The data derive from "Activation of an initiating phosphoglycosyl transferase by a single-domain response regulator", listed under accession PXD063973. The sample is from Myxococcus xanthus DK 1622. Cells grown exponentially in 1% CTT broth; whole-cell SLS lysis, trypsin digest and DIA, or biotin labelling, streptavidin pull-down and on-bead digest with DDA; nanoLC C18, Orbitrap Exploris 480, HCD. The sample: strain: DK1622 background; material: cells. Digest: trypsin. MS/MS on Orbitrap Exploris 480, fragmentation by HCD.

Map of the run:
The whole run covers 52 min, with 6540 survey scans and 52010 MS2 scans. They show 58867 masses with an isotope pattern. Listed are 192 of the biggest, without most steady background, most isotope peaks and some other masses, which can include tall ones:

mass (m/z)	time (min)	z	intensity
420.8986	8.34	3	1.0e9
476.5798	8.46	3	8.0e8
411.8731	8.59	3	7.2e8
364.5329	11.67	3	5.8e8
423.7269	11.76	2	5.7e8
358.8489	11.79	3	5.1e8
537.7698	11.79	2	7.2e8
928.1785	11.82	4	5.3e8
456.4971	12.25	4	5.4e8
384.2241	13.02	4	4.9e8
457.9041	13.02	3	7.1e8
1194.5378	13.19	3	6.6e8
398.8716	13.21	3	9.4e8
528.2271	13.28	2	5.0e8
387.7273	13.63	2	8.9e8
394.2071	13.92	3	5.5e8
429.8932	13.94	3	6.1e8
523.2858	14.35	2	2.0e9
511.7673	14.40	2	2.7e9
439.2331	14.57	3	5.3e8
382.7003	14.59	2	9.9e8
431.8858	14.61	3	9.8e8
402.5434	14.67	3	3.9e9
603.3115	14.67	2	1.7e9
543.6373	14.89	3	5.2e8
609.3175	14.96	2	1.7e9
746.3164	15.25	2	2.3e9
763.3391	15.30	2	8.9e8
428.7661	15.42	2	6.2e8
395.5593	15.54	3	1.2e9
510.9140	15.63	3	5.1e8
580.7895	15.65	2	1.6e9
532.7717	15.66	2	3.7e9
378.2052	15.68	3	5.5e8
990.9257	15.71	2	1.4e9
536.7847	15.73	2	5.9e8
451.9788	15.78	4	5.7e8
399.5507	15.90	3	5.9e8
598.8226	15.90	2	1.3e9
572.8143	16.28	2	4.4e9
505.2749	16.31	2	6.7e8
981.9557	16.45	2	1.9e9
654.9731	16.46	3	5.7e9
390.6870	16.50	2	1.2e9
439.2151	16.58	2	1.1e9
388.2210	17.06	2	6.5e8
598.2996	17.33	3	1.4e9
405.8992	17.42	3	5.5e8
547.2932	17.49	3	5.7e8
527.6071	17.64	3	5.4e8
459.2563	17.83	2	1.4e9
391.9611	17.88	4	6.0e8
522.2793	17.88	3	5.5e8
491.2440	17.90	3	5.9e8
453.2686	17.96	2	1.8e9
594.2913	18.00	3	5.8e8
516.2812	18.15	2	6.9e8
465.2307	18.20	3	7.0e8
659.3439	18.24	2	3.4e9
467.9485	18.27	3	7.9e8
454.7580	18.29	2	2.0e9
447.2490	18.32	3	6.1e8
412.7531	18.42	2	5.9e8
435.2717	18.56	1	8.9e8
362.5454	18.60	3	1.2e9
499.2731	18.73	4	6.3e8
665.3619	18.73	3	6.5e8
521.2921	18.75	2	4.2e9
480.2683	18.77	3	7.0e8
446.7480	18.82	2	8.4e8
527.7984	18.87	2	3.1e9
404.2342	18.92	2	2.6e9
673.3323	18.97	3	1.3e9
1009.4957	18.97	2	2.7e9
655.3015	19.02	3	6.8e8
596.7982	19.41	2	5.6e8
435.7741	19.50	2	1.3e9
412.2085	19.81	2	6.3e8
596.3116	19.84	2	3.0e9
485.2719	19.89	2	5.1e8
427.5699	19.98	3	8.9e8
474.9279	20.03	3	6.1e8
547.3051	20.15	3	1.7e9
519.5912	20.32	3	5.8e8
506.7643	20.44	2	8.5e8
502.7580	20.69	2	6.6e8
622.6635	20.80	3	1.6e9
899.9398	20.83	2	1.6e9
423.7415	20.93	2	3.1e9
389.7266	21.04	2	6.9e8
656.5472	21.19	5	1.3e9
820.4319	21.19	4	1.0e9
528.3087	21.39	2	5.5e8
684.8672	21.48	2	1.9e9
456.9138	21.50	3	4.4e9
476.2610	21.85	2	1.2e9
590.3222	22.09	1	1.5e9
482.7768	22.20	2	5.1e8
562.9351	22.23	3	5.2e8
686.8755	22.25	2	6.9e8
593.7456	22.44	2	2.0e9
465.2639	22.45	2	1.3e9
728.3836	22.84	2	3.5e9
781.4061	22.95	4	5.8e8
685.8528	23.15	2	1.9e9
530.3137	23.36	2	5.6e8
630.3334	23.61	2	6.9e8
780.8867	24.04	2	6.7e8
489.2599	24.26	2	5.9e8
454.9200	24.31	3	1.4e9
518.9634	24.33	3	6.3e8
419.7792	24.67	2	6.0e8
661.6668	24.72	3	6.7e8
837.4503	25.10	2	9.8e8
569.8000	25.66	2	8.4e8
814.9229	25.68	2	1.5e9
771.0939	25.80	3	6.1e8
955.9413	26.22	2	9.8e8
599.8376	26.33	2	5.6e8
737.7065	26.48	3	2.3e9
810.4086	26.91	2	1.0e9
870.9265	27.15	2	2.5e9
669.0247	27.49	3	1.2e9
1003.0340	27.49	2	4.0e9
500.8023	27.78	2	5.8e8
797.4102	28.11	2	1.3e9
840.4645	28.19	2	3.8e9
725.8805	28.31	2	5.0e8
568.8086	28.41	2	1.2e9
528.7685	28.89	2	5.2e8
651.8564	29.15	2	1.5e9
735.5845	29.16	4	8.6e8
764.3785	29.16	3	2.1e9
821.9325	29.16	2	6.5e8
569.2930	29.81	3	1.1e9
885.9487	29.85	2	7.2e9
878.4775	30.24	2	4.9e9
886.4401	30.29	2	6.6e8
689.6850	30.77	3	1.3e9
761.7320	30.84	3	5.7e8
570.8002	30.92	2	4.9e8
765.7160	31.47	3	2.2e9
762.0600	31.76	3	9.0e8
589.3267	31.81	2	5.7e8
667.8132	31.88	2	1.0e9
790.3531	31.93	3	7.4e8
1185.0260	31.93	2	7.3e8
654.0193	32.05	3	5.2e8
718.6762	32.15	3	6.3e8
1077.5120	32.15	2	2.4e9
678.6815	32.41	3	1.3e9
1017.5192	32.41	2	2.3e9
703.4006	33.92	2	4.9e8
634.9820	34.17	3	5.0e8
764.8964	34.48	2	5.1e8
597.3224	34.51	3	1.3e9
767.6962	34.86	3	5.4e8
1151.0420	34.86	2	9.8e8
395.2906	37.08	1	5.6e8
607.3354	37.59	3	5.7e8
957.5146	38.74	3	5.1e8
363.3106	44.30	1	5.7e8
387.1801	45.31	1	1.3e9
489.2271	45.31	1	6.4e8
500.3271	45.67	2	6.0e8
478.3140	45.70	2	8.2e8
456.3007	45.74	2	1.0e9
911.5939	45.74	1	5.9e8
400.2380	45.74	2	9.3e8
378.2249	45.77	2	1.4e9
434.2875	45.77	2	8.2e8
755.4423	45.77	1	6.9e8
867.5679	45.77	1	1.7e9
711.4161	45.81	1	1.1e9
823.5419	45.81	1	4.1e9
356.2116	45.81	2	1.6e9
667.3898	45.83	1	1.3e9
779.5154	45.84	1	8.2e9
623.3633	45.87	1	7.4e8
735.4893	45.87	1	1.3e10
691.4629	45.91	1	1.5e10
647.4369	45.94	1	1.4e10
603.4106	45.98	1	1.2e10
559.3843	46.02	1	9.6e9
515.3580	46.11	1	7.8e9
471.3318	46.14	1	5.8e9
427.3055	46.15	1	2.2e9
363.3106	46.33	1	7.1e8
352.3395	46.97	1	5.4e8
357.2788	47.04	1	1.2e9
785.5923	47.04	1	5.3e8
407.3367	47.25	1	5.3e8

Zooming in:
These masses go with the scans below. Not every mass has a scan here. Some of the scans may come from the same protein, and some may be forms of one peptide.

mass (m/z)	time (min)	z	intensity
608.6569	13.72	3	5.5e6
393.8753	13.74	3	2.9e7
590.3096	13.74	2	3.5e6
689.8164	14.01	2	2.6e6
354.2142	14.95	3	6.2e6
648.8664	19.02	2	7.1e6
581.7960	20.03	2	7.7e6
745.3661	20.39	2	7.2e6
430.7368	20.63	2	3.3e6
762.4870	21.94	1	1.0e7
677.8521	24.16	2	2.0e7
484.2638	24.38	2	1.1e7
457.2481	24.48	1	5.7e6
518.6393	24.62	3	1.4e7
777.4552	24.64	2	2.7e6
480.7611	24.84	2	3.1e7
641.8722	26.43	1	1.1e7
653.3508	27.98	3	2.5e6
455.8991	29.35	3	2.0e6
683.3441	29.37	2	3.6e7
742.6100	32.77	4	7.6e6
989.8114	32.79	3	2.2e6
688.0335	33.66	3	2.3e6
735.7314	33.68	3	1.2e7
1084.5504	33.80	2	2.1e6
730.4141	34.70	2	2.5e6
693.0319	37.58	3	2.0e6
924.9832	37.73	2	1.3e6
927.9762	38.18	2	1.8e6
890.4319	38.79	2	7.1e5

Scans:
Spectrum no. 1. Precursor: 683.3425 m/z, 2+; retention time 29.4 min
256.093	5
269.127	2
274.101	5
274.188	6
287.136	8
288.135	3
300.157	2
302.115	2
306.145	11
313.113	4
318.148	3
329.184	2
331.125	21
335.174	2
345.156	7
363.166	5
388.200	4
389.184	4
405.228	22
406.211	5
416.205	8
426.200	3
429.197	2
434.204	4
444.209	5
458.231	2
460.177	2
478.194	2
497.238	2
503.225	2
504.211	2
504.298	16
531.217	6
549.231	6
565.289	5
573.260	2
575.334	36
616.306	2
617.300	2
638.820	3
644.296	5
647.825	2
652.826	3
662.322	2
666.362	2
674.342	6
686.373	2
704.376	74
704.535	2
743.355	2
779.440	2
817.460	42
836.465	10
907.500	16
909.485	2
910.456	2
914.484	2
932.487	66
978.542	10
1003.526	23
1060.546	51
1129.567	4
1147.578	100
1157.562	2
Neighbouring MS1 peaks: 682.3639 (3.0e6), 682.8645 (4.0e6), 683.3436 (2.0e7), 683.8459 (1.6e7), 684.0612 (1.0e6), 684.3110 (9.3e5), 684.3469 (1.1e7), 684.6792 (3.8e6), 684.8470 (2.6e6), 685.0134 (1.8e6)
Plausible peptides: {"AFSGADIEAVMVR": "99%"}
From: Uncharacterized AAA domain-containing protein ycf46 (MXAN_5695, Q1D0J0)
Annotation:
| m/z | ion |
|---|---|
| 274.188 | y_2 |
| 288.135 | b_3-H2O |
| 300.157 | int(ADI) |
| 306.145 | b_3 |
| 331.125 | int(SGAD) |
| 335.174 | a_4 |
| 345.156 | b_4-H2O |
| 363.166 | b_4 |
| 388.200 | y_3-NH3 |
| 405.228 | y_3 |
| 406.211 | a_5 |
| 429.197 | int(ADIE) |
| 434.204 | b_5 |
| 458.231 | y_8-NH3++ |
| 504.298 | y_4 |
| 531.217 | b_6-H2O |
| 549.231 | b_6 |
| 565.289 | y_11-H2O++ |
| 575.334 | y_5 |
| 638.820 | y_12-H2O++ |
| 647.825 | y_12++ |
| 674.342 | parent-H2O++ |
| 704.376 | y_6 |
| 817.460 | y_7 |
| 914.484 | y_8-H2O |
| 932.487 | y_8 |
| 1003.526 | y_9 |
| 1060.546 | y_10 |
| 1129.567 | y_11-H2O |
| 1147.578 | y_11 |

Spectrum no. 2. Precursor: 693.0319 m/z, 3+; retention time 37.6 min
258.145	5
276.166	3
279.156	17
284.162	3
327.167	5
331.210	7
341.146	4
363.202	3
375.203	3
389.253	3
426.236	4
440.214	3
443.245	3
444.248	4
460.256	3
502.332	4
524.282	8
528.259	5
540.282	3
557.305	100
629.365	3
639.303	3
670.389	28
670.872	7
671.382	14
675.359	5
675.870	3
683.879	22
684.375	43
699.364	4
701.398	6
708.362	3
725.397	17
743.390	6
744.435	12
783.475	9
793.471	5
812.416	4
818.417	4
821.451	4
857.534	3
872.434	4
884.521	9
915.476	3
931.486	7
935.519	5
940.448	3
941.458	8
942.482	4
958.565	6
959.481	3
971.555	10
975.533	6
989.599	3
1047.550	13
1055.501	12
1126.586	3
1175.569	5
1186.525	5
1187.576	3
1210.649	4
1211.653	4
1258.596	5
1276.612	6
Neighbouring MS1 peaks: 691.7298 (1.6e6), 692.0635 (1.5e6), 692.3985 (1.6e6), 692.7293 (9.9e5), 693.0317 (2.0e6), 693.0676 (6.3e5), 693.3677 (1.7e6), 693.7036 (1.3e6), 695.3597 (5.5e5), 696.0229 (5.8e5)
Plausible peptides: {"TGVSVEGIESFSTLIPEGVR": "99%"}
From: Uncharacterized AAA domain-containing protein ycf46 (MXAN_5695, Q1D0J0)
Annotation:
| m/z | ion |
|---|---|
| 258.145 | b_3 |
| 279.156 | y_5++ |
| 327.167 | b_4-H2O |
| 331.210 | y_3 |
| 426.236 | b_5-H2O |
| 444.248 | b_5 |
| 460.256 | y_4 |
| 540.282 | y_5-NH3 |
| 557.305 | y_5 |
| 670.389 | y_6 |
| 743.390 | b_8 |
| 783.475 | y_7 |
| 872.434 | b_9 |
| 884.521 | y_8 |
| 941.458 | b_10-H2O |
| 971.555 | y_9 |
| 1175.569 | b_12-H2O |
| 1276.612 | b_13-H2O |

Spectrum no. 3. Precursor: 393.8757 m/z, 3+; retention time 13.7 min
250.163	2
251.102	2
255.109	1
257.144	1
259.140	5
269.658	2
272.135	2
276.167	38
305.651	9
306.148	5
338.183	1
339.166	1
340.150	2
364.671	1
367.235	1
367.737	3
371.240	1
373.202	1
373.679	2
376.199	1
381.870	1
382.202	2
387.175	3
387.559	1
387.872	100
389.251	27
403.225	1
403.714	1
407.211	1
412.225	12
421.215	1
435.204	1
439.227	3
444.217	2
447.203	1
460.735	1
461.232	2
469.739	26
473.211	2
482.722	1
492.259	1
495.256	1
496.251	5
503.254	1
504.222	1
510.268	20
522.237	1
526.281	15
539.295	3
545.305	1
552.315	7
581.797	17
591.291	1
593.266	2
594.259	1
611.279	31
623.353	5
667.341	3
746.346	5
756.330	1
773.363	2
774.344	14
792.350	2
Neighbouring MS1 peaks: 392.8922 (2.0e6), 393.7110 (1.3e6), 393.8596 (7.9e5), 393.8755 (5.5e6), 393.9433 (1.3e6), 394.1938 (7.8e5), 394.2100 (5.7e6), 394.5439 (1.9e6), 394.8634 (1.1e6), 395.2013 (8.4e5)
Plausible peptides: {"QLDRDYITR": "99%"}
From: Uncharacterized AAA domain-containing protein ycf46 (MXAN_5695, Q1D0J0)
Annotation:
| m/z | ion |
|---|---|
| 257.144 | b_4++ |
| 259.140 | y_2-NH3 |
| 272.135 | int(DR) |
| 276.167 | y_2 |
| 305.651 | b_5-H2O++ |
| 339.166 | b_3-H2O |
| 340.150 | b_3-NH3 |
| 371.240 | y_3-H2O |
| 387.872 | parent-H2O+++ |
| 389.251 | y_3 |
| 403.714 | y_6-NH3++ |
| 412.225 | y_6++ |
| 444.217 | b_7-NH3++ |
| 460.735 | y_7-H2O++ |
| 469.739 | y_7++ |
| 496.251 | b_4-NH3 |
| 503.254 | b_8++ |
| 526.281 | y_8++ |
| 552.315 | y_4 |
| 611.279 | b_5-NH3 |
| 667.341 | y_5 |
| 773.363 | b_6-H2O |
| 774.344 | b_6-NH3 |

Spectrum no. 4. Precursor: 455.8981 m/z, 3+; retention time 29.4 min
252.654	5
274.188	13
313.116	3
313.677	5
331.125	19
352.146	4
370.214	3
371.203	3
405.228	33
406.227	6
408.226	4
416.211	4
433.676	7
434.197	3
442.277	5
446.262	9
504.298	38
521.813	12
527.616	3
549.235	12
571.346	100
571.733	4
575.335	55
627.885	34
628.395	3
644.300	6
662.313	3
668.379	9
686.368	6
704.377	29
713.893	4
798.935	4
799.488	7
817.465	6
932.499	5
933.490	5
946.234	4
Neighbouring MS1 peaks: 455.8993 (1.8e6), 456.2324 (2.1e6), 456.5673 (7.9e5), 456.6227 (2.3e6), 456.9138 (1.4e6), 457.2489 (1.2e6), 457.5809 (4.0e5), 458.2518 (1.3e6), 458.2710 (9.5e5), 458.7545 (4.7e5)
The same neutral mass as scan 1, in a different charge state and at about the same time. Shared peaks include scan 1's b_6, y_2, y_3, y_4, y_5, y_6, y_7 and y_8.
Plausible peptides: {"AFSGADIEAVMVR": "99%"}
From: Uncharacterized AAA domain-containing protein ycf46 (MXAN_5695, Q1D0J0)
Annotation:
| m/z | ion |
|---|---|
| 252.654 | y_4++ |
| 274.188 | y_2 |
| 331.125 | int(SGAD) |
| 405.228 | y_3 |
| 434.197 | b_5 |
| 504.298 | y_4 |
| 549.235 | b_6 |
| 575.335 | y_5 |
| 644.300 | b_7-H2O |
| 662.313 | b_7 |
| 686.368 | y_6-H2O |
| 704.377 | y_6 |
| 817.465 | y_7 |
| 932.499 | y_8 |

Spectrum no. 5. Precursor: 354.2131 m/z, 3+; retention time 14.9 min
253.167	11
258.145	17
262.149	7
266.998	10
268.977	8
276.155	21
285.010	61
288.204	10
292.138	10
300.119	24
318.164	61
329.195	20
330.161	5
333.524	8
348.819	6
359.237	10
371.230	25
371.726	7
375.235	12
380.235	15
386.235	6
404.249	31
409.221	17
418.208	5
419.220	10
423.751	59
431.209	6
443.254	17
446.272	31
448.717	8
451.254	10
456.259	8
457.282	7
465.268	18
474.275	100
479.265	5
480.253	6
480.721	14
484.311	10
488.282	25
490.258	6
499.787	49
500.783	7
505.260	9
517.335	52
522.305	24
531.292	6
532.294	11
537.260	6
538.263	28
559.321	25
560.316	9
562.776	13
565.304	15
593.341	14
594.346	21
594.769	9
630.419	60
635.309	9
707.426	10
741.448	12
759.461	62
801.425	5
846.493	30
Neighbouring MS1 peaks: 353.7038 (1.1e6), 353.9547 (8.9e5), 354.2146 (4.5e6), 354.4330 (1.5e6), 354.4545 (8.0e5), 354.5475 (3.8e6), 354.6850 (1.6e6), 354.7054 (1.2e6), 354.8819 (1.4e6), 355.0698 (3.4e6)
Plausible peptides: {"ITSELLKEK": "99%"}
From: Uncharacterized AAA domain-containing protein ycf46 (MXAN_5695, Q1D0J0)
Annotation:
| m/z | ion |
|---|---|
| 258.145 | y_2-H2O |
| 276.155 | y_2 |
| 371.230 | y_6-H2O++ |
| 380.235 | y_6++ |
| 404.249 | y_3 |
| 423.751 | y_7++ |
| 465.268 | y_8-H2O++ |
| 474.275 | y_8++ |
| 484.311 | int(ELLK) |
| 517.335 | y_4 |
| 630.419 | y_5 |
| 741.448 | y_6-H2O |
| 759.461 | y_6 |
| 846.493 | y_7 |

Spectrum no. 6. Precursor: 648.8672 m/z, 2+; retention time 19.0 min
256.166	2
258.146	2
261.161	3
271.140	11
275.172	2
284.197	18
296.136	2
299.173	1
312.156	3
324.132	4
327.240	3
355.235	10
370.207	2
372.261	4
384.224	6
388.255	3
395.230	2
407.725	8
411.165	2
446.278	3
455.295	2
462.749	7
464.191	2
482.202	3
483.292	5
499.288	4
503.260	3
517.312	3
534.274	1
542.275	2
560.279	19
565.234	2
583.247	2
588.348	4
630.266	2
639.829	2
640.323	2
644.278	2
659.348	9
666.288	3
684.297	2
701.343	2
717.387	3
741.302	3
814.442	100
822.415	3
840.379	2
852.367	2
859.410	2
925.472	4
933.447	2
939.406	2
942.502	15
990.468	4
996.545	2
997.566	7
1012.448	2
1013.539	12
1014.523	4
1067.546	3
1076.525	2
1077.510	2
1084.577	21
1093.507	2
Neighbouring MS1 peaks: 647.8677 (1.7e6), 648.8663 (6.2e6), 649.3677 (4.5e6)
Plausible peptides: {"LVAAQPEAAASLR": "99%"}
From: Kinesin (MXAN_3009, Q1D805)
Annotation:
| m/z | ion |
|---|---|
| 271.140 | int(AAQ) |
| 284.197 | b_3 |
| 327.240 | a_4 |
| 355.235 | b_4 |
| 370.207 | int(VAAQ) |
| 407.725 | y_8++ |
| 446.278 | y_4 |
| 455.295 | a_5 |
| 462.749 | y_9-H2O++ |
| 483.292 | b_5 |
| 517.312 | y_5 |
| 534.274 | y_11-NH3++ |
| 588.348 | y_6 |
| 717.387 | y_7 |
| 814.442 | y_8 |
| 925.472 | y_9-NH3 |
| 942.502 | y_9 |
| 1013.539 | y_10 |
| 1067.546 | y_11-NH3 |
| 1084.577 | y_11 |

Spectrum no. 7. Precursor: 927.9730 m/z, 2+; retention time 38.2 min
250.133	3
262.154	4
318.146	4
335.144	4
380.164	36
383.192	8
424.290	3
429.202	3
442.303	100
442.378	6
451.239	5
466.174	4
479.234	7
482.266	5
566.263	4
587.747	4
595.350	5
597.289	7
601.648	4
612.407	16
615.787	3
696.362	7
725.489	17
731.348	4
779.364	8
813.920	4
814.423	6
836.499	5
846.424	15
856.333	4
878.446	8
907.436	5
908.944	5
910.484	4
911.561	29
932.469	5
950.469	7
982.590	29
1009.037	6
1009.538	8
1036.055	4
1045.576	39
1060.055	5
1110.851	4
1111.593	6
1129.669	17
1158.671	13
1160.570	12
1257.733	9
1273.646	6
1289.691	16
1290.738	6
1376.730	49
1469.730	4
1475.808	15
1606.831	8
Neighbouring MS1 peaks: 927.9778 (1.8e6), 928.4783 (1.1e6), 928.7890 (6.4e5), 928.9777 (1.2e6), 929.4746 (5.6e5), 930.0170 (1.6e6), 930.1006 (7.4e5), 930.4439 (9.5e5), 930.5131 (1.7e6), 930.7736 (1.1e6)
Plausible peptides: {"TFMVSC(+57.02)FAGEIGIPVVK": "90%"}
From: Uncharacterized AAA domain-containing protein ycf46 (MXAN_5695, Q1D0J0)
Annotation:
| m/z | ion |
|---|---|
| 318.146 | int(MVS) |
| 380.164 | b_3 |
| 424.290 | y_4-H2O |
| 442.303 | y_4 |
| 451.239 | a_4 |
| 466.174 | int(SC(+57.02)FA) |
| 479.234 | b_4 |
| 566.263 | b_5 |
| 612.407 | y_6 |
| 725.489 | y_7 |
| 911.561 | y_9 |
| 982.590 | y_10 |
| 1129.669 | y_11 |
| 1289.691 | y_12 |
| 1376.730 | y_13 |
| 1475.808 | y_14 |
| 1606.831 | y_15 |

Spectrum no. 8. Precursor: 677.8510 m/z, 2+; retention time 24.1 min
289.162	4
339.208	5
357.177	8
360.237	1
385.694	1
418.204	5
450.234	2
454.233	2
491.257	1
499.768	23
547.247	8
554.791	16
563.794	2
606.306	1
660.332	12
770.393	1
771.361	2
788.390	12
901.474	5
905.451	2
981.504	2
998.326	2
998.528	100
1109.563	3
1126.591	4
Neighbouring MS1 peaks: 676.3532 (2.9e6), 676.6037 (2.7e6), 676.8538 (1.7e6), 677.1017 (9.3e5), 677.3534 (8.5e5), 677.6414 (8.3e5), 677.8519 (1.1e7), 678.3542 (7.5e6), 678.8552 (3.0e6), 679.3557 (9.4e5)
Plausible peptides: {"DLQPLQLEEGGR": "99%"}
From: Uncharacterized AAA domain-containing protein ycf46 (MXAN_5695, Q1D0J0)
Annotation:
| m/z | ion |
|---|---|
| 289.162 | y_3 |
| 357.177 | b_3 |
| 385.694 | y_7-H2O++ |
| 418.204 | y_4 |
| 454.233 | b_4 |
| 491.257 | y_9-NH3++ |
| 499.768 | y_9++ |
| 547.247 | y_5 |
| 554.791 | y_10-H2O++ |
| 563.794 | y_10++ |
| 660.332 | y_6 |
| 771.361 | y_7-NH3 |
| 788.390 | y_7 |
| 901.474 | y_8 |
| 981.504 | y_9-NH3 |
| 998.528 | y_9 |
| 1109.563 | y_10-NH3 |
| 1126.591 | y_10 |

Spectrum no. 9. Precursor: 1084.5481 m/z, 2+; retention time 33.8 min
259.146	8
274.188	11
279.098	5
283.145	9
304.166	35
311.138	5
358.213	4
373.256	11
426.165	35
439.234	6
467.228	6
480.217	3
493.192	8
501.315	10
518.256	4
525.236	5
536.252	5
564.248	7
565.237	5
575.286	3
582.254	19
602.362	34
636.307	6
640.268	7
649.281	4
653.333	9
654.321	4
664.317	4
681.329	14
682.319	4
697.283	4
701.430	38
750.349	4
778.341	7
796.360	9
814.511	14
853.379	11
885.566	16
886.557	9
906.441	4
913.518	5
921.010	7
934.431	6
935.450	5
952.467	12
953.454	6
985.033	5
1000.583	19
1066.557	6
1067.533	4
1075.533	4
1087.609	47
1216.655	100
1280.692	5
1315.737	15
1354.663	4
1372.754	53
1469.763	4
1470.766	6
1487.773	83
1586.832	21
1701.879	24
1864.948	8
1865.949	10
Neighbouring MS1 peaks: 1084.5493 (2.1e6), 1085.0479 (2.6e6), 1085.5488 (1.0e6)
Plausible peptides: {"GVFYDVDGVESDAIVTQVVR": "99%"}
From: Kinesin (MXAN_3009, Q1D805)
Annotation:
| m/z | ion |
|---|---|
| 274.188 | y_2 |
| 279.098 | int(YD) |
| 283.145 | int(FY-CO) |
| 304.166 | b_3 |
| 311.138 | int(FY) |
| 373.256 | y_3 |
| 426.165 | int(FYD) |
| 439.234 | a_4 |
| 467.228 | b_4 |
| 493.192 | int(YDVD) |
| 501.315 | y_4 |
| 525.236 | int(VFYD) |
| 564.248 | b_5-H2O |
| 582.254 | b_5 |
| 602.362 | y_5 |
| 653.333 | a_6 |
| 681.329 | b_6 |
| 701.430 | y_6 |
| 778.341 | b_7-H2O |
| 796.360 | b_7 |
| 814.511 | y_7 |
| 853.379 | b_8 |
| 885.566 | y_8 |
| 934.431 | b_9-H2O |
| 1000.583 | y_9 |
| 1075.533 | parent-H2O++ |
| 1087.609 | y_10 |
| 1216.655 | y_11 |
| 1315.737 | y_12 |
| 1372.754 | y_13 |
| 1469.763 | y_14-H2O |
| 1470.766 | y_14-NH3 |
| 1487.773 | y_14 |
| 1586.832 | y_15 |
| 1701.879 | y_16 |
| 1864.948 | y_17 |
| 1865.949 | y_17 iso1 |

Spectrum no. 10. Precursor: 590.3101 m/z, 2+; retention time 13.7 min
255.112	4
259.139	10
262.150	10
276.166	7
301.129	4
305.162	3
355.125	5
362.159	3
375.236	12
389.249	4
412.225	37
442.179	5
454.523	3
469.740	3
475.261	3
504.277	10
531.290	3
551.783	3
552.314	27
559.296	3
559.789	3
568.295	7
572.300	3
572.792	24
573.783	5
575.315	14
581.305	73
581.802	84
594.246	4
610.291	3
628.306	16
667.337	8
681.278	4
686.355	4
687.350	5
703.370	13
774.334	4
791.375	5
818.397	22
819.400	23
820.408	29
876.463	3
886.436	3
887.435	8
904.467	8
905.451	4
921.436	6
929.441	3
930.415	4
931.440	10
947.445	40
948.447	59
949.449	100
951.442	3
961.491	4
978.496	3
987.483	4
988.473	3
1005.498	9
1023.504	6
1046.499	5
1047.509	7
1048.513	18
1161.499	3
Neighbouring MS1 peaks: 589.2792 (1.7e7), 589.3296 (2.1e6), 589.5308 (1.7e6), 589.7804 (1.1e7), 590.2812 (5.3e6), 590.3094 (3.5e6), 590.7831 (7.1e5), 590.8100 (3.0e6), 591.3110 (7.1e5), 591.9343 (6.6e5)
The same neutral mass as scan 3, at another charge and at about the same time. Shared peaks include that scan's y_2, y_3, y_4, y_5, y_6++ and y_7++.
Plausible peptides: {"QLDRDYITR": "99%"}
From: Uncharacterized AAA domain-containing protein ycf46 (MXAN_5695, Q1D0J0)
Annotation:
| m/z | ion |
|---|---|
| 259.139 | y_2-NH3 |
| 276.166 | y_2 |
| 389.249 | y_3 |
| 412.225 | y_6++ |
| 469.740 | y_7++ |
| 552.314 | y_4 |
| 581.305 | parent-H2O++ |
| 581.802 | parent-NH3++ |
| 610.291 | b_5-H2O |
| 628.306 | b_5 |
| 667.337 | y_5 |
| 774.334 | b_6-NH3 |
| 791.375 | b_6 |
| 876.463 | a_7 |
| 886.436 | b_7-H2O |
| 887.435 | b_7-NH3 |
| 904.467 | b_7 |
| 921.436 | y_7-NH3 |
| 987.483 | b_8-H2O |
| 988.473 | b_8-NH3 |
| 1005.498 | b_8 |
Probably mixed in: MVEDQAELSR [z=2] - y_2 262.150, y_3 375.236, y_4 504.277, y_5 575.315, y_6 703.370, y_7 818.397, y_8 947.445

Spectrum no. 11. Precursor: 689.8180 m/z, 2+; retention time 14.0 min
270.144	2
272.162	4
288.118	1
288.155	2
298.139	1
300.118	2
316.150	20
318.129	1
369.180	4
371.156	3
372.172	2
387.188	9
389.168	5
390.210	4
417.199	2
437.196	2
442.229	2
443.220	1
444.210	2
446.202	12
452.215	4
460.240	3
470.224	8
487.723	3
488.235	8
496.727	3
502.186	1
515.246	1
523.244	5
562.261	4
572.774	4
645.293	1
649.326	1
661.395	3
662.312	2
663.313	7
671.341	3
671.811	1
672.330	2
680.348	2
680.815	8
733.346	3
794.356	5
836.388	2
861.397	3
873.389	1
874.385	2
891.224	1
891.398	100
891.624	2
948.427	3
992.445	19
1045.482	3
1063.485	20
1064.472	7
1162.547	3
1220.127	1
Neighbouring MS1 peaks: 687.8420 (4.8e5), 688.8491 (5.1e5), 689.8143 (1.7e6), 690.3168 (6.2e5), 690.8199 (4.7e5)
Plausible peptides: {"TDVATPMTGDSQR": "99%"}
From: Kinesin (MXAN_3009, Q1D805)
Annotation:
| m/z | ion |
|---|---|
| 270.144 | int(ATP) |
| 272.162 | int(VAT) |
| 288.155 | a_3 |
| 298.139 | b_3-H2O |
| 316.150 | b_3 |
| 369.180 | b_4-H2O |
| 387.188 | b_4 |
| 389.168 | y_7-NH3++ |
| 390.210 | y_3 |
| 437.196 | y_8-H2O++ |
| 446.202 | y_8++ |
| 460.240 | a_5 |
| 470.224 | b_5-H2O |
| 487.723 | y_9-H2O++ |
| 488.235 | b_5 |
| 496.727 | y_9++ |
| 523.244 | y_10-H2O++ |
| 562.261 | y_5 |
| 572.774 | y_11-H2O++ |
| 645.293 | y_6-H2O |
| 663.313 | y_6 |
| 680.815 | parent-H2O++ |
| 794.356 | y_7 |
| 873.389 | y_8-H2O |
| 891.398 | y_8 |
| 992.445 | y_9 |
| 1045.482 | y_10-H2O |
| 1063.485 | y_10 |
| 1162.547 | y_11 |

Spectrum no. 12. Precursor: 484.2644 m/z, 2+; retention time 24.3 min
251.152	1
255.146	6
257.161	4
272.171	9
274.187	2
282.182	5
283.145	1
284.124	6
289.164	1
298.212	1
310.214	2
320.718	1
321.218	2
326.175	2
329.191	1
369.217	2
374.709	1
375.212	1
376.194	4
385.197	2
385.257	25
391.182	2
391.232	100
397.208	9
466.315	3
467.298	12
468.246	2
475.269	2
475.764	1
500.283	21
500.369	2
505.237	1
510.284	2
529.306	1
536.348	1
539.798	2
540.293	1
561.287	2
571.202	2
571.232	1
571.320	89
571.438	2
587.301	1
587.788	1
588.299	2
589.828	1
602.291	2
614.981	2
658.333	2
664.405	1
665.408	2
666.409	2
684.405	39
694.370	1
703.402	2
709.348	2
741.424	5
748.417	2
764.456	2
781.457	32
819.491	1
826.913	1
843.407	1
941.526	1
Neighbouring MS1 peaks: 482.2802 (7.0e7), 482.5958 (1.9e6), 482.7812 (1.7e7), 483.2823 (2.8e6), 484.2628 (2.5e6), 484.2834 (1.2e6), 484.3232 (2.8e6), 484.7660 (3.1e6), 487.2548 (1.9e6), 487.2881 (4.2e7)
Plausible peptides: {"ADPLADLPR": "99%"}
From: Uncharacterized AAA domain-containing protein ycf46 (MXAN_5695, Q1D0J0)
Annotation:
| m/z | ion |
|---|---|
| 255.146 | y_2-NH3 |
| 272.171 | y_2 |
| 282.182 | int(PLA) |
| 284.124 | b_3 |
| 385.257 | y_3 |
| 391.232 | y_7++ |
| 397.208 | b_4 |
| 468.246 | b_5 |
| 500.283 | y_4 |
| 571.320 | y_5 |
| 684.405 | y_6 |
| 781.457 | y_7 |

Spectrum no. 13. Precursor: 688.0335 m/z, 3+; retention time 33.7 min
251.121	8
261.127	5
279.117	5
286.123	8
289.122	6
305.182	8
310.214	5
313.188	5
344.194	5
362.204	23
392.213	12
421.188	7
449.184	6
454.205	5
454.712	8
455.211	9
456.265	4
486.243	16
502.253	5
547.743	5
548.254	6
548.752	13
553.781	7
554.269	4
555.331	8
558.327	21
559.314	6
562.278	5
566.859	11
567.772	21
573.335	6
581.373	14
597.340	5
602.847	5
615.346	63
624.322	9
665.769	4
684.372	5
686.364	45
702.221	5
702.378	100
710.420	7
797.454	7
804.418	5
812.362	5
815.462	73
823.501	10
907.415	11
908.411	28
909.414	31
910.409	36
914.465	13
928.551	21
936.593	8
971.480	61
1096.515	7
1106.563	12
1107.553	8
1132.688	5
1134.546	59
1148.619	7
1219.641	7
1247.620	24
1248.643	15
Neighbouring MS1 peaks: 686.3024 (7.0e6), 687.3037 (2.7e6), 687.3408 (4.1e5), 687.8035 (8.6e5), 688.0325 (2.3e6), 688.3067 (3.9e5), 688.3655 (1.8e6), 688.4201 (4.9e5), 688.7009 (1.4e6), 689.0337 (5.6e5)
Plausible peptides: {"GRLEVMPMGYLLSGPVGTGK": "99%"}
From: Uncharacterized AAA domain-containing protein ycf46 (MXAN_5695, Q1D0J0)
Annotation:
| m/z | ion |
|---|---|
| 286.123 | int(PMG) |
| 305.182 | y_3 |
| 344.194 | y_4-H2O |
| 362.204 | y_4 |
| 392.213 | b_7++ |
| 449.184 | int(PMGY) |
| 456.265 | b_4 |
| 486.243 | b_9++ |
| 555.331 | b_5 |
| 558.327 | y_6 |
| 567.772 | b_10++ |
| 597.340 | y_7-H2O |
| 615.346 | y_7 |
| 624.322 | b_11++ |
| 684.372 | y_8-H2O |
| 686.364 | b_6 |
| 702.378 | y_8 |
| 797.454 | y_9-H2O |
| 815.462 | y_9 |
| 914.465 | b_8 |
| 928.551 | y_10 |
| 971.480 | b_9 |
| 1134.546 | b_10 |
| 1148.619 | y_12 |
| 1219.641 | a_11 |
| 1247.620 | b_11 |

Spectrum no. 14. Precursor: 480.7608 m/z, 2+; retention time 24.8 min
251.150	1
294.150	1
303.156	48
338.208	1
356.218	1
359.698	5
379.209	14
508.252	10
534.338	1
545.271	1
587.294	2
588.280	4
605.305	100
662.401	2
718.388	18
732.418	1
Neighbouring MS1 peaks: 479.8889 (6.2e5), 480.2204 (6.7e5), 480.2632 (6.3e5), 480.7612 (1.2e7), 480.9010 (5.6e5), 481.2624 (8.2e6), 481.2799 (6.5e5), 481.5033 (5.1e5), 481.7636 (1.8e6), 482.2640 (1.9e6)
Plausible peptides: {"ELLPEGFR": "99%"}
From: Uncharacterized AAA domain-containing protein ycf46 (MXAN_5695, Q1D0J0)
Annotation:
| m/z | ion |
|---|---|
| 294.150 | y_5-H2O++ |
| 303.156 | y_5++ |
| 338.208 | b_3-H2O |
| 356.218 | b_3 |
| 359.698 | y_6++ |
| 379.209 | y_3 |
| 508.252 | y_4 |
| 587.294 | y_5-H2O |
| 588.280 | y_5-NH3 |
| 605.305 | y_5 |
| 718.388 | y_6 |

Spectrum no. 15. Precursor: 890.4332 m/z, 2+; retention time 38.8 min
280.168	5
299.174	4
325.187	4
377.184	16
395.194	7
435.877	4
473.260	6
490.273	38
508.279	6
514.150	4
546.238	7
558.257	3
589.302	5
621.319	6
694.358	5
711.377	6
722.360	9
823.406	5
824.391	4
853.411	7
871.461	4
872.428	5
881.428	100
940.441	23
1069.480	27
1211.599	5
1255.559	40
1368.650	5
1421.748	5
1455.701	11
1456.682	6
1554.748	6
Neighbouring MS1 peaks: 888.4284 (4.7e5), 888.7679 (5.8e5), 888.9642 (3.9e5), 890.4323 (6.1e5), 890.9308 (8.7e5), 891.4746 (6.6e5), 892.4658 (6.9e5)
Plausible peptides: {"QPVSLWESMTMPFAR": "98%"}
From: Kinesin (MXAN_3009, Q1D805)
Annotation:
| m/z | ion |
|---|---|
| 325.187 | b_3 |
| 395.194 | b_4-NH3 |
| 473.260 | y_4-NH3 |
| 490.273 | y_4 |
| 508.279 | b_5-NH3 |
| 621.319 | y_5 |
| 694.358 | b_6-NH3 |
| 711.377 | b_6 |
| 722.360 | y_6 |
| 823.406 | b_7-NH3 |
| 853.411 | y_7 |
| 881.428 | parent-H2O++ |
| 940.441 | y_8 |
| 1069.480 | y_9 |
| 1255.559 | y_10 |
| 1368.650 | y_11 |
| 1455.701 | y_12 |
| 1554.748 | y_13 |

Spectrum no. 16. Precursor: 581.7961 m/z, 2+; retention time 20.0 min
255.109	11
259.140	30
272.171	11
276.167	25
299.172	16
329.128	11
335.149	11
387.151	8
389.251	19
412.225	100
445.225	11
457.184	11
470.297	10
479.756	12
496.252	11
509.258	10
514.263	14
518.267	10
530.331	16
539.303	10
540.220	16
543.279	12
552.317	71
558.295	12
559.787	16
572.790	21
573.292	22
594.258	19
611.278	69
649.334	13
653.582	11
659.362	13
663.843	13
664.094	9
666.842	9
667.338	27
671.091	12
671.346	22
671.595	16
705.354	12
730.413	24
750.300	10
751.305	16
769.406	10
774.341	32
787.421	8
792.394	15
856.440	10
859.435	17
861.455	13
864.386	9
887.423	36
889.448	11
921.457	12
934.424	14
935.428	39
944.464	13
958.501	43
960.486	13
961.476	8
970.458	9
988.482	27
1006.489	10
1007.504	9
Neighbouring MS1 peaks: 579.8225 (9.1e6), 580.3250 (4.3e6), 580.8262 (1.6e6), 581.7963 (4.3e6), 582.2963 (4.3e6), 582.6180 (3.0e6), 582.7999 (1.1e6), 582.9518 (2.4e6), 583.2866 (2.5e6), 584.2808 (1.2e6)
Against scan 3, this peptide measures about 17.03 Da lighter. The peaks in common include that scan's y_2, y_3, y_4, y_5 and y_6++.
Plausible peptides: {"(-17.03)-QLDRDYITR": "99%"}
From: Uncharacterized AAA domain-containing protein ycf46 (MXAN_5695, Q1D0J0)
Annotation:
| m/z | ion |
|---|---|
| 259.140 | y_2-NH3 |
| 276.167 | y_2 |
| 389.251 | y_3 |
| 412.225 | y_6++ |
| 496.252 | b_4 |
| 552.317 | y_4 |
| 572.790 | parent-H2O++ |
| 573.292 | parent-H2O++ iso1 |
| 594.258 | b_5-NH3 |
| 611.278 | b_5 |
| 649.334 | y_5-H2O |
| 667.338 | y_5 |
| 774.341 | b_6 |
| 859.435 | a_7 |
| 887.423 | b_7 |
| 960.486 | a_8 |
| 970.458 | b_8-H2O |
| 988.482 | b_8 |
Probably mixed in: MVPAC(+57.02)QTPMAEGQVVK [z=3] - y_5 530.331, y_7 730.413, y_8 861.455, y_9 958.501

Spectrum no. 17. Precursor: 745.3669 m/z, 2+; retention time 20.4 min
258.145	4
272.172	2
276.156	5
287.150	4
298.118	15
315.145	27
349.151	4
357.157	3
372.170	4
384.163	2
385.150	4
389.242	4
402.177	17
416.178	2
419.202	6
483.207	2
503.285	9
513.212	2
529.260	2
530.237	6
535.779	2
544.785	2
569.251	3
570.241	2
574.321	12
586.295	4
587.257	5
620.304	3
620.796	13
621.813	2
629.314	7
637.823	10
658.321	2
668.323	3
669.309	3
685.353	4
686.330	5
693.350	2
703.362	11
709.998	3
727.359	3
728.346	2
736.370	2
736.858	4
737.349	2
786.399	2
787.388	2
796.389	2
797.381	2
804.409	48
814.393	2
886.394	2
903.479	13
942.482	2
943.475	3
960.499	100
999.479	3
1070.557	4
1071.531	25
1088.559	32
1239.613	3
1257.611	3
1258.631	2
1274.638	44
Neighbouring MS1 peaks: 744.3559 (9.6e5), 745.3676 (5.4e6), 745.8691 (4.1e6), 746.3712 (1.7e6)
Plausible peptides: {"SQWQGVTEANLEK": "99%"}
From: Uncharacterized AAA domain-containing protein ycf46 (MXAN_5695, Q1D0J0)
Annotation:
| m/z | ion |
|---|---|
| 258.145 | y_2-H2O |
| 276.156 | y_2 |
| 287.150 | int(QW-CO) |
| 315.145 | int(QW) |
| 372.170 | int(WQG) |
| 384.163 | b_3-H2O |
| 385.150 | b_3-NH3 |
| 389.242 | y_3 |
| 402.177 | b_3 |
| 416.178 | int(TEAN) |
| 503.285 | y_4 |
| 513.212 | b_4-NH3 |
| 530.237 | b_4 |
| 535.779 | y_10-H2O++ |
| 544.785 | y_10++ |
| 569.251 | b_5-H2O |
| 574.321 | y_5 |
| 587.257 | b_5 |
| 629.314 | y_11-NH3++ |
| 637.823 | y_11++ |
| 668.323 | b_6-H2O |
| 685.353 | y_6-H2O |
| 686.330 | b_6 |
| 703.362 | y_6 |
| 736.370 | parent-H2O++ |
| 736.858 | parent-NH3++ |
| 786.399 | y_7-H2O |
| 804.409 | y_7 |
| 903.479 | y_8 |
| 942.482 | y_9-H2O |
| 943.475 | y_9-NH3 |
| 960.499 | y_9 |
| 1070.557 | y_10-H2O |
| 1071.531 | y_10-NH3 |
| 1088.559 | y_10 |
| 1257.611 | y_11-NH3 |
| 1274.638 | y_11 |

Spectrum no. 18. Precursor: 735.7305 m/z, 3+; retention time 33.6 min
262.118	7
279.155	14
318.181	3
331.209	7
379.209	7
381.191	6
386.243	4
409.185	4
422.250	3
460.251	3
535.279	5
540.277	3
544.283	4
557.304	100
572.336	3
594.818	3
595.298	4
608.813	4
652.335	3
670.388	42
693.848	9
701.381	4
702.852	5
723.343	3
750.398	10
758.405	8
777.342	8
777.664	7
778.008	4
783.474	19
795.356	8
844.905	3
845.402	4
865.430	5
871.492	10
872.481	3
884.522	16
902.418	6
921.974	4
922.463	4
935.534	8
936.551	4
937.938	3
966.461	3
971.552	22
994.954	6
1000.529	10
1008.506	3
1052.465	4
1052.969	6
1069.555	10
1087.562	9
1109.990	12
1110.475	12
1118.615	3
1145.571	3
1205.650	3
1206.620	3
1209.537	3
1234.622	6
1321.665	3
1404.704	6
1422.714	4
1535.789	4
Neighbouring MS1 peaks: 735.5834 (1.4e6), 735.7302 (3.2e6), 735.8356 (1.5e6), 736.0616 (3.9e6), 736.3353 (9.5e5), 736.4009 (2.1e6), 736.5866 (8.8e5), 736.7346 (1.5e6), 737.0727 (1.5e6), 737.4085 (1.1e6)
Relative to scan 2, this peptide measures about 128.10 Da heavier. The peaks in common include scan 2's y_3, y_4, y_5, y_5++, y_6, y_7, y_8 and y_9. Shifted by that mass: scan 2's b_3 to 386.243 (b_4 here), b_5 to 572.336 (b_6 here), b_8 to 871.492 (b_9 here), b_9 to 1000.529 (b_10 here).
Plausible peptides: {"KTGVSVEGIESFSTLIPEGVR": "99%"}
From: Uncharacterized AAA domain-containing protein ycf46 (MXAN_5695, Q1D0J0)
Annotation:
| m/z | ion |
|---|---|
| 279.155 | y_5++ |
| 331.209 | y_3 |
| 386.243 | b_4 |
| 460.251 | y_4 |
| 535.279 | b_11-H2O++ |
| 540.277 | y_5-NH3 |
| 544.283 | b_11++ |
| 557.304 | y_5 |
| 572.336 | b_6 |
| 594.818 | y_11-NH3++ |
| 608.813 | b_12-H2O++ |
| 652.335 | b_13-H2O++ |
| 670.388 | y_6 |
| 701.381 | b_7 |
| 702.852 | b_14-H2O++ |
| 758.405 | b_8 |
| 783.474 | y_7 |
| 871.492 | b_9 |
| 884.522 | y_8 |
| 971.552 | y_9 |
| 1000.529 | b_10 |
| 1069.555 | b_11-H2O |
| 1087.562 | b_11 |
| 1118.615 | y_10 |
| 1205.650 | y_11 |
| 1234.622 | b_12 |
| 1321.665 | b_13 |
| 1404.704 | b_14-H2O |
| 1422.714 | b_14 |
| 1535.789 | b_15 |
Probably mixed in: GFGFIAQDDGGADVFC(+57.02)HHTAIQTDGFR [z=4] - b_3 262.118, y_3 379.209, b_4 409.185, y_6 723.343, y_9 1008.506, y_10 1145.571

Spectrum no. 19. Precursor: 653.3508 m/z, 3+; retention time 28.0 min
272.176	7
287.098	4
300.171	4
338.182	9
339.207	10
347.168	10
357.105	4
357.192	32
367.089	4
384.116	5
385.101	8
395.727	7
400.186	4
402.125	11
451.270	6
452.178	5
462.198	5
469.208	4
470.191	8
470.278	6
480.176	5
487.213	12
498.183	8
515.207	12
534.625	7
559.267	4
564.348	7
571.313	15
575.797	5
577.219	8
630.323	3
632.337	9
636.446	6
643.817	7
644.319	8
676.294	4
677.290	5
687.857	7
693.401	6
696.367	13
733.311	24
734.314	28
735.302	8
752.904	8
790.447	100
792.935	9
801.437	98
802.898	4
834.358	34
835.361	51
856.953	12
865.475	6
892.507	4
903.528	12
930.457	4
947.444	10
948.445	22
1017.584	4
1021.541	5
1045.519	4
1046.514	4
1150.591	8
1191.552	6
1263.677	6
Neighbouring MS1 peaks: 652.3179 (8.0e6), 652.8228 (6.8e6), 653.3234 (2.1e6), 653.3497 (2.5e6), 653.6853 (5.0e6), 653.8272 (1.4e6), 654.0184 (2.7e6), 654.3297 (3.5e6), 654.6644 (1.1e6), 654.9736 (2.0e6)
Compared with scan 8, the neutral mass is about 603.34 Da heavier. Shifted by that mass, divided by the ion's charge: that scan's y_3 to 892.507 (y_9 here), y_4 to 1021.541 (y_10 here), y_5 to 1150.591 (y_11 here), y_6 to 1263.677 (y_12 here), y_9++ to 801.437 (y_15++ here).
Plausible peptides: {"DLQPLQLEEGGRGFGTLK": "90%"}
From: Uncharacterized AAA domain-containing protein ycf46 (MXAN_5695, Q1D0J0)
Annotation:
| m/z | ion |
|---|---|
| 534.625 | y_15+++ |
| 575.797 | y_11++ |
| 632.337 | y_12++ |
| 687.857 | y_13-NH3++ |
| 696.367 | y_13++ |
| 752.904 | y_14++ |
| 790.447 | b_7-H2O |
| 792.935 | y_15-NH3++ |
| 801.437 | y_15++ |
| 856.953 | y_16-NH3++ |
| 865.475 | y_16++ |
| 892.507 | y_9 |
| 1021.541 | y_10 |
| 1150.591 | y_11 |
| 1263.677 | y_12 |

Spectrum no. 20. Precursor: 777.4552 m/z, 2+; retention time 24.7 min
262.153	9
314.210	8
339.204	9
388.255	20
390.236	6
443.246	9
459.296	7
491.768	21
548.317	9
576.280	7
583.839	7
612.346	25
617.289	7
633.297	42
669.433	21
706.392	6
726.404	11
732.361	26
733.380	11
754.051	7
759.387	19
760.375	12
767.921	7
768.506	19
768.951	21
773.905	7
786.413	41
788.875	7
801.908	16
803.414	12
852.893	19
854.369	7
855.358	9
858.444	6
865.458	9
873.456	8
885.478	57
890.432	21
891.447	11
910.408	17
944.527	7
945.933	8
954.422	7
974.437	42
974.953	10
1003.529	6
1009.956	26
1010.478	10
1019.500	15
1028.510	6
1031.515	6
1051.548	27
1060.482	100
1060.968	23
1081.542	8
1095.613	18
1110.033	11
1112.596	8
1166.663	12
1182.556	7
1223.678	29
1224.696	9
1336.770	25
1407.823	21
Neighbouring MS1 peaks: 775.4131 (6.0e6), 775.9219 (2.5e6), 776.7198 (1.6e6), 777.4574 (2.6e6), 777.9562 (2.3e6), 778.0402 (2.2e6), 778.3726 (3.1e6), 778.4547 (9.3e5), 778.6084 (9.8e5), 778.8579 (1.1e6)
Plausible peptides: {"RLQSVSDVPLAGLAK": "99%"}
From: Uncharacterized AAA domain-containing protein ycf46 (MXAN_5695, Q1D0J0)
Annotation:
| m/z | ion |
|---|---|
| 314.210 | y_3-NH3 |
| 339.204 | int(PLAG) |
| 388.255 | y_4 |
| 443.246 | b_8++ |
| 459.296 | y_5 |
| 491.768 | b_9++ |
| 548.317 | b_10++ |
| 583.839 | b_11++ |
| 612.346 | b_12++ |
| 669.433 | y_7 |
| 768.506 | y_8 |
| 768.951 | parent-NH3++ |
| 786.413 | b_7 |
| 885.478 | b_8 |
| 1095.613 | b_10 |
| 1166.663 | b_11 |
| 1223.678 | b_12 |
| 1336.770 | b_13 |
| 1407.823 | b_14 |

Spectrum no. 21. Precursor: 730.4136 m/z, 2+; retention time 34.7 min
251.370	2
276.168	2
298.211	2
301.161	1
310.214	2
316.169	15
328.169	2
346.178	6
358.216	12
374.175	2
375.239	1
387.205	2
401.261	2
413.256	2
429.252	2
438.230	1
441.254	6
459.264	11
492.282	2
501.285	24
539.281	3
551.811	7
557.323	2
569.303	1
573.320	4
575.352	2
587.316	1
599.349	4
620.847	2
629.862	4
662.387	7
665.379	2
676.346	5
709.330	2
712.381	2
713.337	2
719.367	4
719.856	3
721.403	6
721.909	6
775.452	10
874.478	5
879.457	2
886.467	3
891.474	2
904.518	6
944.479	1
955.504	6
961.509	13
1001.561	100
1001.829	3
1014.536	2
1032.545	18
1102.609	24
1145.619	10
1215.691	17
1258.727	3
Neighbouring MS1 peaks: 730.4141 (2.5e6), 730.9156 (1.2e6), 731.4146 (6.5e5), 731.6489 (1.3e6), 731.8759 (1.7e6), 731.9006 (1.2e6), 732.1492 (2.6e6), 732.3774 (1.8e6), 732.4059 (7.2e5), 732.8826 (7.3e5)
Plausible peptides: {"LMLTPELSSLVTR": "99%"}
From: Kinesin (MXAN_3009, Q1D805)
Annotation:
| m/z | ion |
|---|---|
| 276.168 | y_2 |
| 328.169 | int(MLT-H2O) |
| 346.178 | int(MLT) |
| 358.216 | b_3 |
| 375.239 | y_3 |
| 441.254 | b_4-H2O |
| 459.264 | b_4 |
| 492.282 | y_9-H2O++ |
| 501.285 | y_9++ |
| 551.811 | y_10++ |
| 575.352 | y_5 |
| 599.349 | y_11-H2O++ |
| 662.387 | y_6 |
| 721.403 | parent-H2O++ |
| 721.909 | parent-NH3++ |
| 904.518 | y_8 |
| 1001.561 | y_9 |
| 1102.609 | y_10 |
| 1215.691 | y_11 |

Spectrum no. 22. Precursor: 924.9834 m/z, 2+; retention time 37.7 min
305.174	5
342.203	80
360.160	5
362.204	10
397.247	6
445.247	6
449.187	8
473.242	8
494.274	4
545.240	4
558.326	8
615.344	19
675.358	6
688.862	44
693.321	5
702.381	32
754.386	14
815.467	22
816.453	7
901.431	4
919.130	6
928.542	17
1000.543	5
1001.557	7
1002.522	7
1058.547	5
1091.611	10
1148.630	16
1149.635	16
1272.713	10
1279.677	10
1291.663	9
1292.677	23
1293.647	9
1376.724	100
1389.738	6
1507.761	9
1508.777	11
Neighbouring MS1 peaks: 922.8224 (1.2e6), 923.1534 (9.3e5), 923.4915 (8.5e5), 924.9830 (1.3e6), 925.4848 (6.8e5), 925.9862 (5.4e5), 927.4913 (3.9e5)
Against scan 13, this peptide measures about 213.13 Da lighter. Shared peaks include that scan's y_4, y_6, y_7, y_8, y_9, y_10 and y_12. Moved by the same mass: scan 13's b_5 to 342.203 (b_3 here), b_6 to 473.242 (b_4 here).
Plausible peptides: {"LEVMPMGYLLSGPVGTGK": "99%"}
From: Uncharacterized AAA domain-containing protein ycf46 (MXAN_5695, Q1D0J0)
Annotation:
| m/z | ion |
|---|---|
| 342.203 | b_3 |
| 360.160 | int(EVM) |
| 362.204 | y_4 |
| 445.247 | a_4 |
| 449.187 | int(PMGY) |
| 473.242 | b_4 |
| 558.326 | y_6 |
| 615.344 | y_7 |
| 675.358 | int(PMGYLL) |
| 688.862 | y_14++ |
| 702.381 | y_8 |
| 754.386 | y_15++ |
| 815.467 | y_9 |
| 928.542 | y_10 |
| 1091.611 | y_11 |
| 1148.630 | y_12 |
| 1149.635 | y_12 iso1 |
| 1279.677 | y_13 |
| 1291.663 | b_12 |
| 1376.724 | y_14 |
| 1507.761 | y_15 |
| 1508.777 | y_15 iso1 |

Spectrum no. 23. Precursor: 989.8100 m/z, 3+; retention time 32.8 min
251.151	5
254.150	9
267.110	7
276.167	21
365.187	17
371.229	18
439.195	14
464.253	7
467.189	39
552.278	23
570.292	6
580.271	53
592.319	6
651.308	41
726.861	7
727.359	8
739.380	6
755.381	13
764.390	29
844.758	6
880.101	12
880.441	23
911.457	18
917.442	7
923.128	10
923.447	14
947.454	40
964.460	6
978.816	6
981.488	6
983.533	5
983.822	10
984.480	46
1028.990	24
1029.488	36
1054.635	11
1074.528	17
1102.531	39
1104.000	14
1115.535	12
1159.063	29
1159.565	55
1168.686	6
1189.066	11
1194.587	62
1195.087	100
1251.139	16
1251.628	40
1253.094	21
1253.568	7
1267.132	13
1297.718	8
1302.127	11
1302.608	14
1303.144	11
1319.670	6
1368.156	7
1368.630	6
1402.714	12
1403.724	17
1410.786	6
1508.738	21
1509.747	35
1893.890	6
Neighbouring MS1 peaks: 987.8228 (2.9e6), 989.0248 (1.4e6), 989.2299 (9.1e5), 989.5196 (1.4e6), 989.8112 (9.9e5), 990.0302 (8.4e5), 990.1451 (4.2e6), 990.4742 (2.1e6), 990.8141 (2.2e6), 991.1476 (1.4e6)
Plausible peptides: {"AEEHLALFYPQTDAERDELFQVMSK": "99%"}
From: Uncharacterized AAA domain-containing protein ycf46 (MXAN_5695, Q1D0J0)
Annotation:
| m/z | ion |
|---|---|
| 251.151 | int(HL) |
| 267.110 | int(EH) |
| 365.187 | y_3 |
| 439.195 | a_4 |
| 464.253 | y_4 |
| 467.189 | b_4 |
| 552.278 | a_5 |
| 580.271 | b_5 |
| 592.319 | y_5 |
| 651.308 | b_6 |
| 726.861 | y_12++ |
| 727.359 | y_12++ iso1 |
| 739.380 | y_6 |
| 764.390 | b_7 |
| 880.101 | y_22+++ |
| 880.441 | y_22+++ iso1 |
| 911.457 | b_8 |
| 947.454 | y_16++ |
| 981.488 | y_8 |
| 983.822 | parent-H2O+++ |
| 1028.990 | y_17++ |
| 1029.488 | y_17++ iso1 |
| 1074.528 | b_9 |
| 1102.531 | y_18++ |
| 1159.063 | y_19++ |
| 1159.565 | y_19++ iso1 |
| 1194.587 | y_20++ |
| 1195.087 | y_20++ iso1 |
| 1251.139 | y_21++ |
| 1302.127 | b_22++ |
| 1319.670 | y_22++ |
| 1893.890 | y_16 |

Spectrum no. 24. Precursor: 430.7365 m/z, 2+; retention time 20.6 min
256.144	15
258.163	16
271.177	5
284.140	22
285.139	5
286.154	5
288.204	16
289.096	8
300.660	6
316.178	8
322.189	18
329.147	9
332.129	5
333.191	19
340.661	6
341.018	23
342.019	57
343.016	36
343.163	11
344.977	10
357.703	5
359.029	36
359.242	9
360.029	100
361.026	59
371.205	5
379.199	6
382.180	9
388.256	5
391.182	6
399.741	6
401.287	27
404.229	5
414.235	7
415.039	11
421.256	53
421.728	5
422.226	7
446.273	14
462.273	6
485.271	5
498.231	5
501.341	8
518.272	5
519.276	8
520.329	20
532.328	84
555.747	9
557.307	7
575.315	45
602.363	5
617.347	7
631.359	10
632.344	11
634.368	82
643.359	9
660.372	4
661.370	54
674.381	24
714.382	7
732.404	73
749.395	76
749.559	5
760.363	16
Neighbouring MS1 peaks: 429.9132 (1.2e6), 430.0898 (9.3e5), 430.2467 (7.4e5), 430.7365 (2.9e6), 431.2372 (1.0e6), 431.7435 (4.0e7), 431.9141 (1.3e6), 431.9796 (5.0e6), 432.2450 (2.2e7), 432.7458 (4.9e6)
Plausible peptides: {"GAAEMILR": "90%"}
From: Kinesin (MXAN_3009, Q1D805)
Annotation:
| m/z | ion |
|---|---|
| 271.177 | y_2-NH3 |
| 288.204 | y_2 |
| 329.147 | b_4 |
| 332.129 | int(AEM) |
| 357.703 | y_6-H2O++ |
| 401.287 | y_3 |
| 421.728 | parent-H2O++ |
| 422.226 | parent-NH3++ |
| 532.328 | y_4 |
| 643.359 | y_5-H2O |
| 661.370 | y_5 |
| 732.404 | y_6 |

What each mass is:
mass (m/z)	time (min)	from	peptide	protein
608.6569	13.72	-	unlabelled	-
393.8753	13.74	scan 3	QLDRDYITR	Uncharacterized AAA domain-containing protein ycf46 (Q1D0J0)
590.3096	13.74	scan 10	QLDRDYITR	Uncharacterized AAA domain-containing protein ycf46 (Q1D0J0)
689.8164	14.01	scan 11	TDVATPMTGDSQR	Kinesin (Q1D805)
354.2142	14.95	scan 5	ITSELLKEK	Uncharacterized AAA domain-containing protein ycf46 (Q1D0J0)
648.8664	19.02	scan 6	LVAAQPEAAASLR	Kinesin (Q1D805)
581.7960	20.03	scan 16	(-17.03)-QLDRDYITR	Uncharacterized AAA domain-containing protein ycf46 (Q1D0J0)
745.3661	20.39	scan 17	SQWQGVTEANLEK	Uncharacterized AAA domain-containing protein ycf46 (Q1D0J0)
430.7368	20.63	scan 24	GAAEMILR	Kinesin (Q1D805)
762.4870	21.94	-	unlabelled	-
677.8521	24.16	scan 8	DLQPLQLEEGGR	Uncharacterized AAA domain-containing protein ycf46 (Q1D0J0)
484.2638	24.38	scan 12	ADPLADLPR	Uncharacterized AAA domain-containing protein ycf46 (Q1D0J0)
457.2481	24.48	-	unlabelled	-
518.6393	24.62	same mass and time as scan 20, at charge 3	RLQSVSDVPLAGLAK	Uncharacterized AAA domain-containing protein ycf46 (Q1D0J0)
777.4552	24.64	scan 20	RLQSVSDVPLAGLAK	Uncharacterized AAA domain-containing protein ycf46 (Q1D0J0)
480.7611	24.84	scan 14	ELLPEGFR	Uncharacterized AAA domain-containing protein ycf46 (Q1D0J0)
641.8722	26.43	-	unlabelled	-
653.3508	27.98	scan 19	DLQPLQLEEGGRGFGTLK	Uncharacterized AAA domain-containing protein ycf46 (Q1D0J0)
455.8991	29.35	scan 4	AFSGADIEAVMVR	Uncharacterized AAA domain-containing protein ycf46 (Q1D0J0)
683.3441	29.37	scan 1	AFSGADIEAVMVR	Uncharacterized AAA domain-containing protein ycf46 (Q1D0J0)
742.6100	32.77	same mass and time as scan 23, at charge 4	AEEHLALFYPQTDAERDELFQVMSK	Uncharacterized AAA domain-containing protein ycf46 (Q1D0J0)
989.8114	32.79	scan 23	AEEHLALFYPQTDAERDELFQVMSK	Uncharacterized AAA domain-containing protein ycf46 (Q1D0J0)
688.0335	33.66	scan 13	GRLEVMPMGYLLSGPVGTGK	Uncharacterized AAA domain-containing protein ycf46 (Q1D0J0)
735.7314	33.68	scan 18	KTGVSVEGIESFSTLIPEGVR	Uncharacterized AAA domain-containing protein ycf46 (Q1D0J0)
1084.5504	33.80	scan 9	GVFYDVDGVESDAIVTQVVR	Kinesin (Q1D805)
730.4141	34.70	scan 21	LMLTPELSSLVTR	Kinesin (Q1D805)
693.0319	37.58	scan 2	TGVSVEGIESFSTLIPEGVR	Uncharacterized AAA domain-containing protein ycf46 (Q1D0J0)
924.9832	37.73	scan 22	LEVMPMGYLLSGPVGTGK	Uncharacterized AAA domain-containing protein ycf46 (Q1D0J0)
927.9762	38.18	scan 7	TFMVSC(+57.02)FAGEIGIPVVK	Uncharacterized AAA domain-containing protein ycf46 (Q1D0J0)
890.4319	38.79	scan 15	QPVSLWESMTMPFAR	Kinesin (Q1D805)

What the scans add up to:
- Scans 1, 2, 3, 4, 5, 7, 8, 10, 12, 13, 14, 16, 17, 18, 19, 20, 22 and 23: 15 peptides of Uncharacterized AAA domain-containing protein ycf46 (MXAN_5695, Q1D0J0). These scans cover residues 10-18, 43-60, 229-243, 267-275, 320-356, 362-374, 450-508 and 557-573 of its 585 residues.
- Scans 6, 9, 11, 15, 21 and 24: 6 peptides of Kinesin (MXAN_3009, Q1D805). These scans cover residues 112-119, 239-251, 304-316, 483-517 and 652-664 of its 760 residues.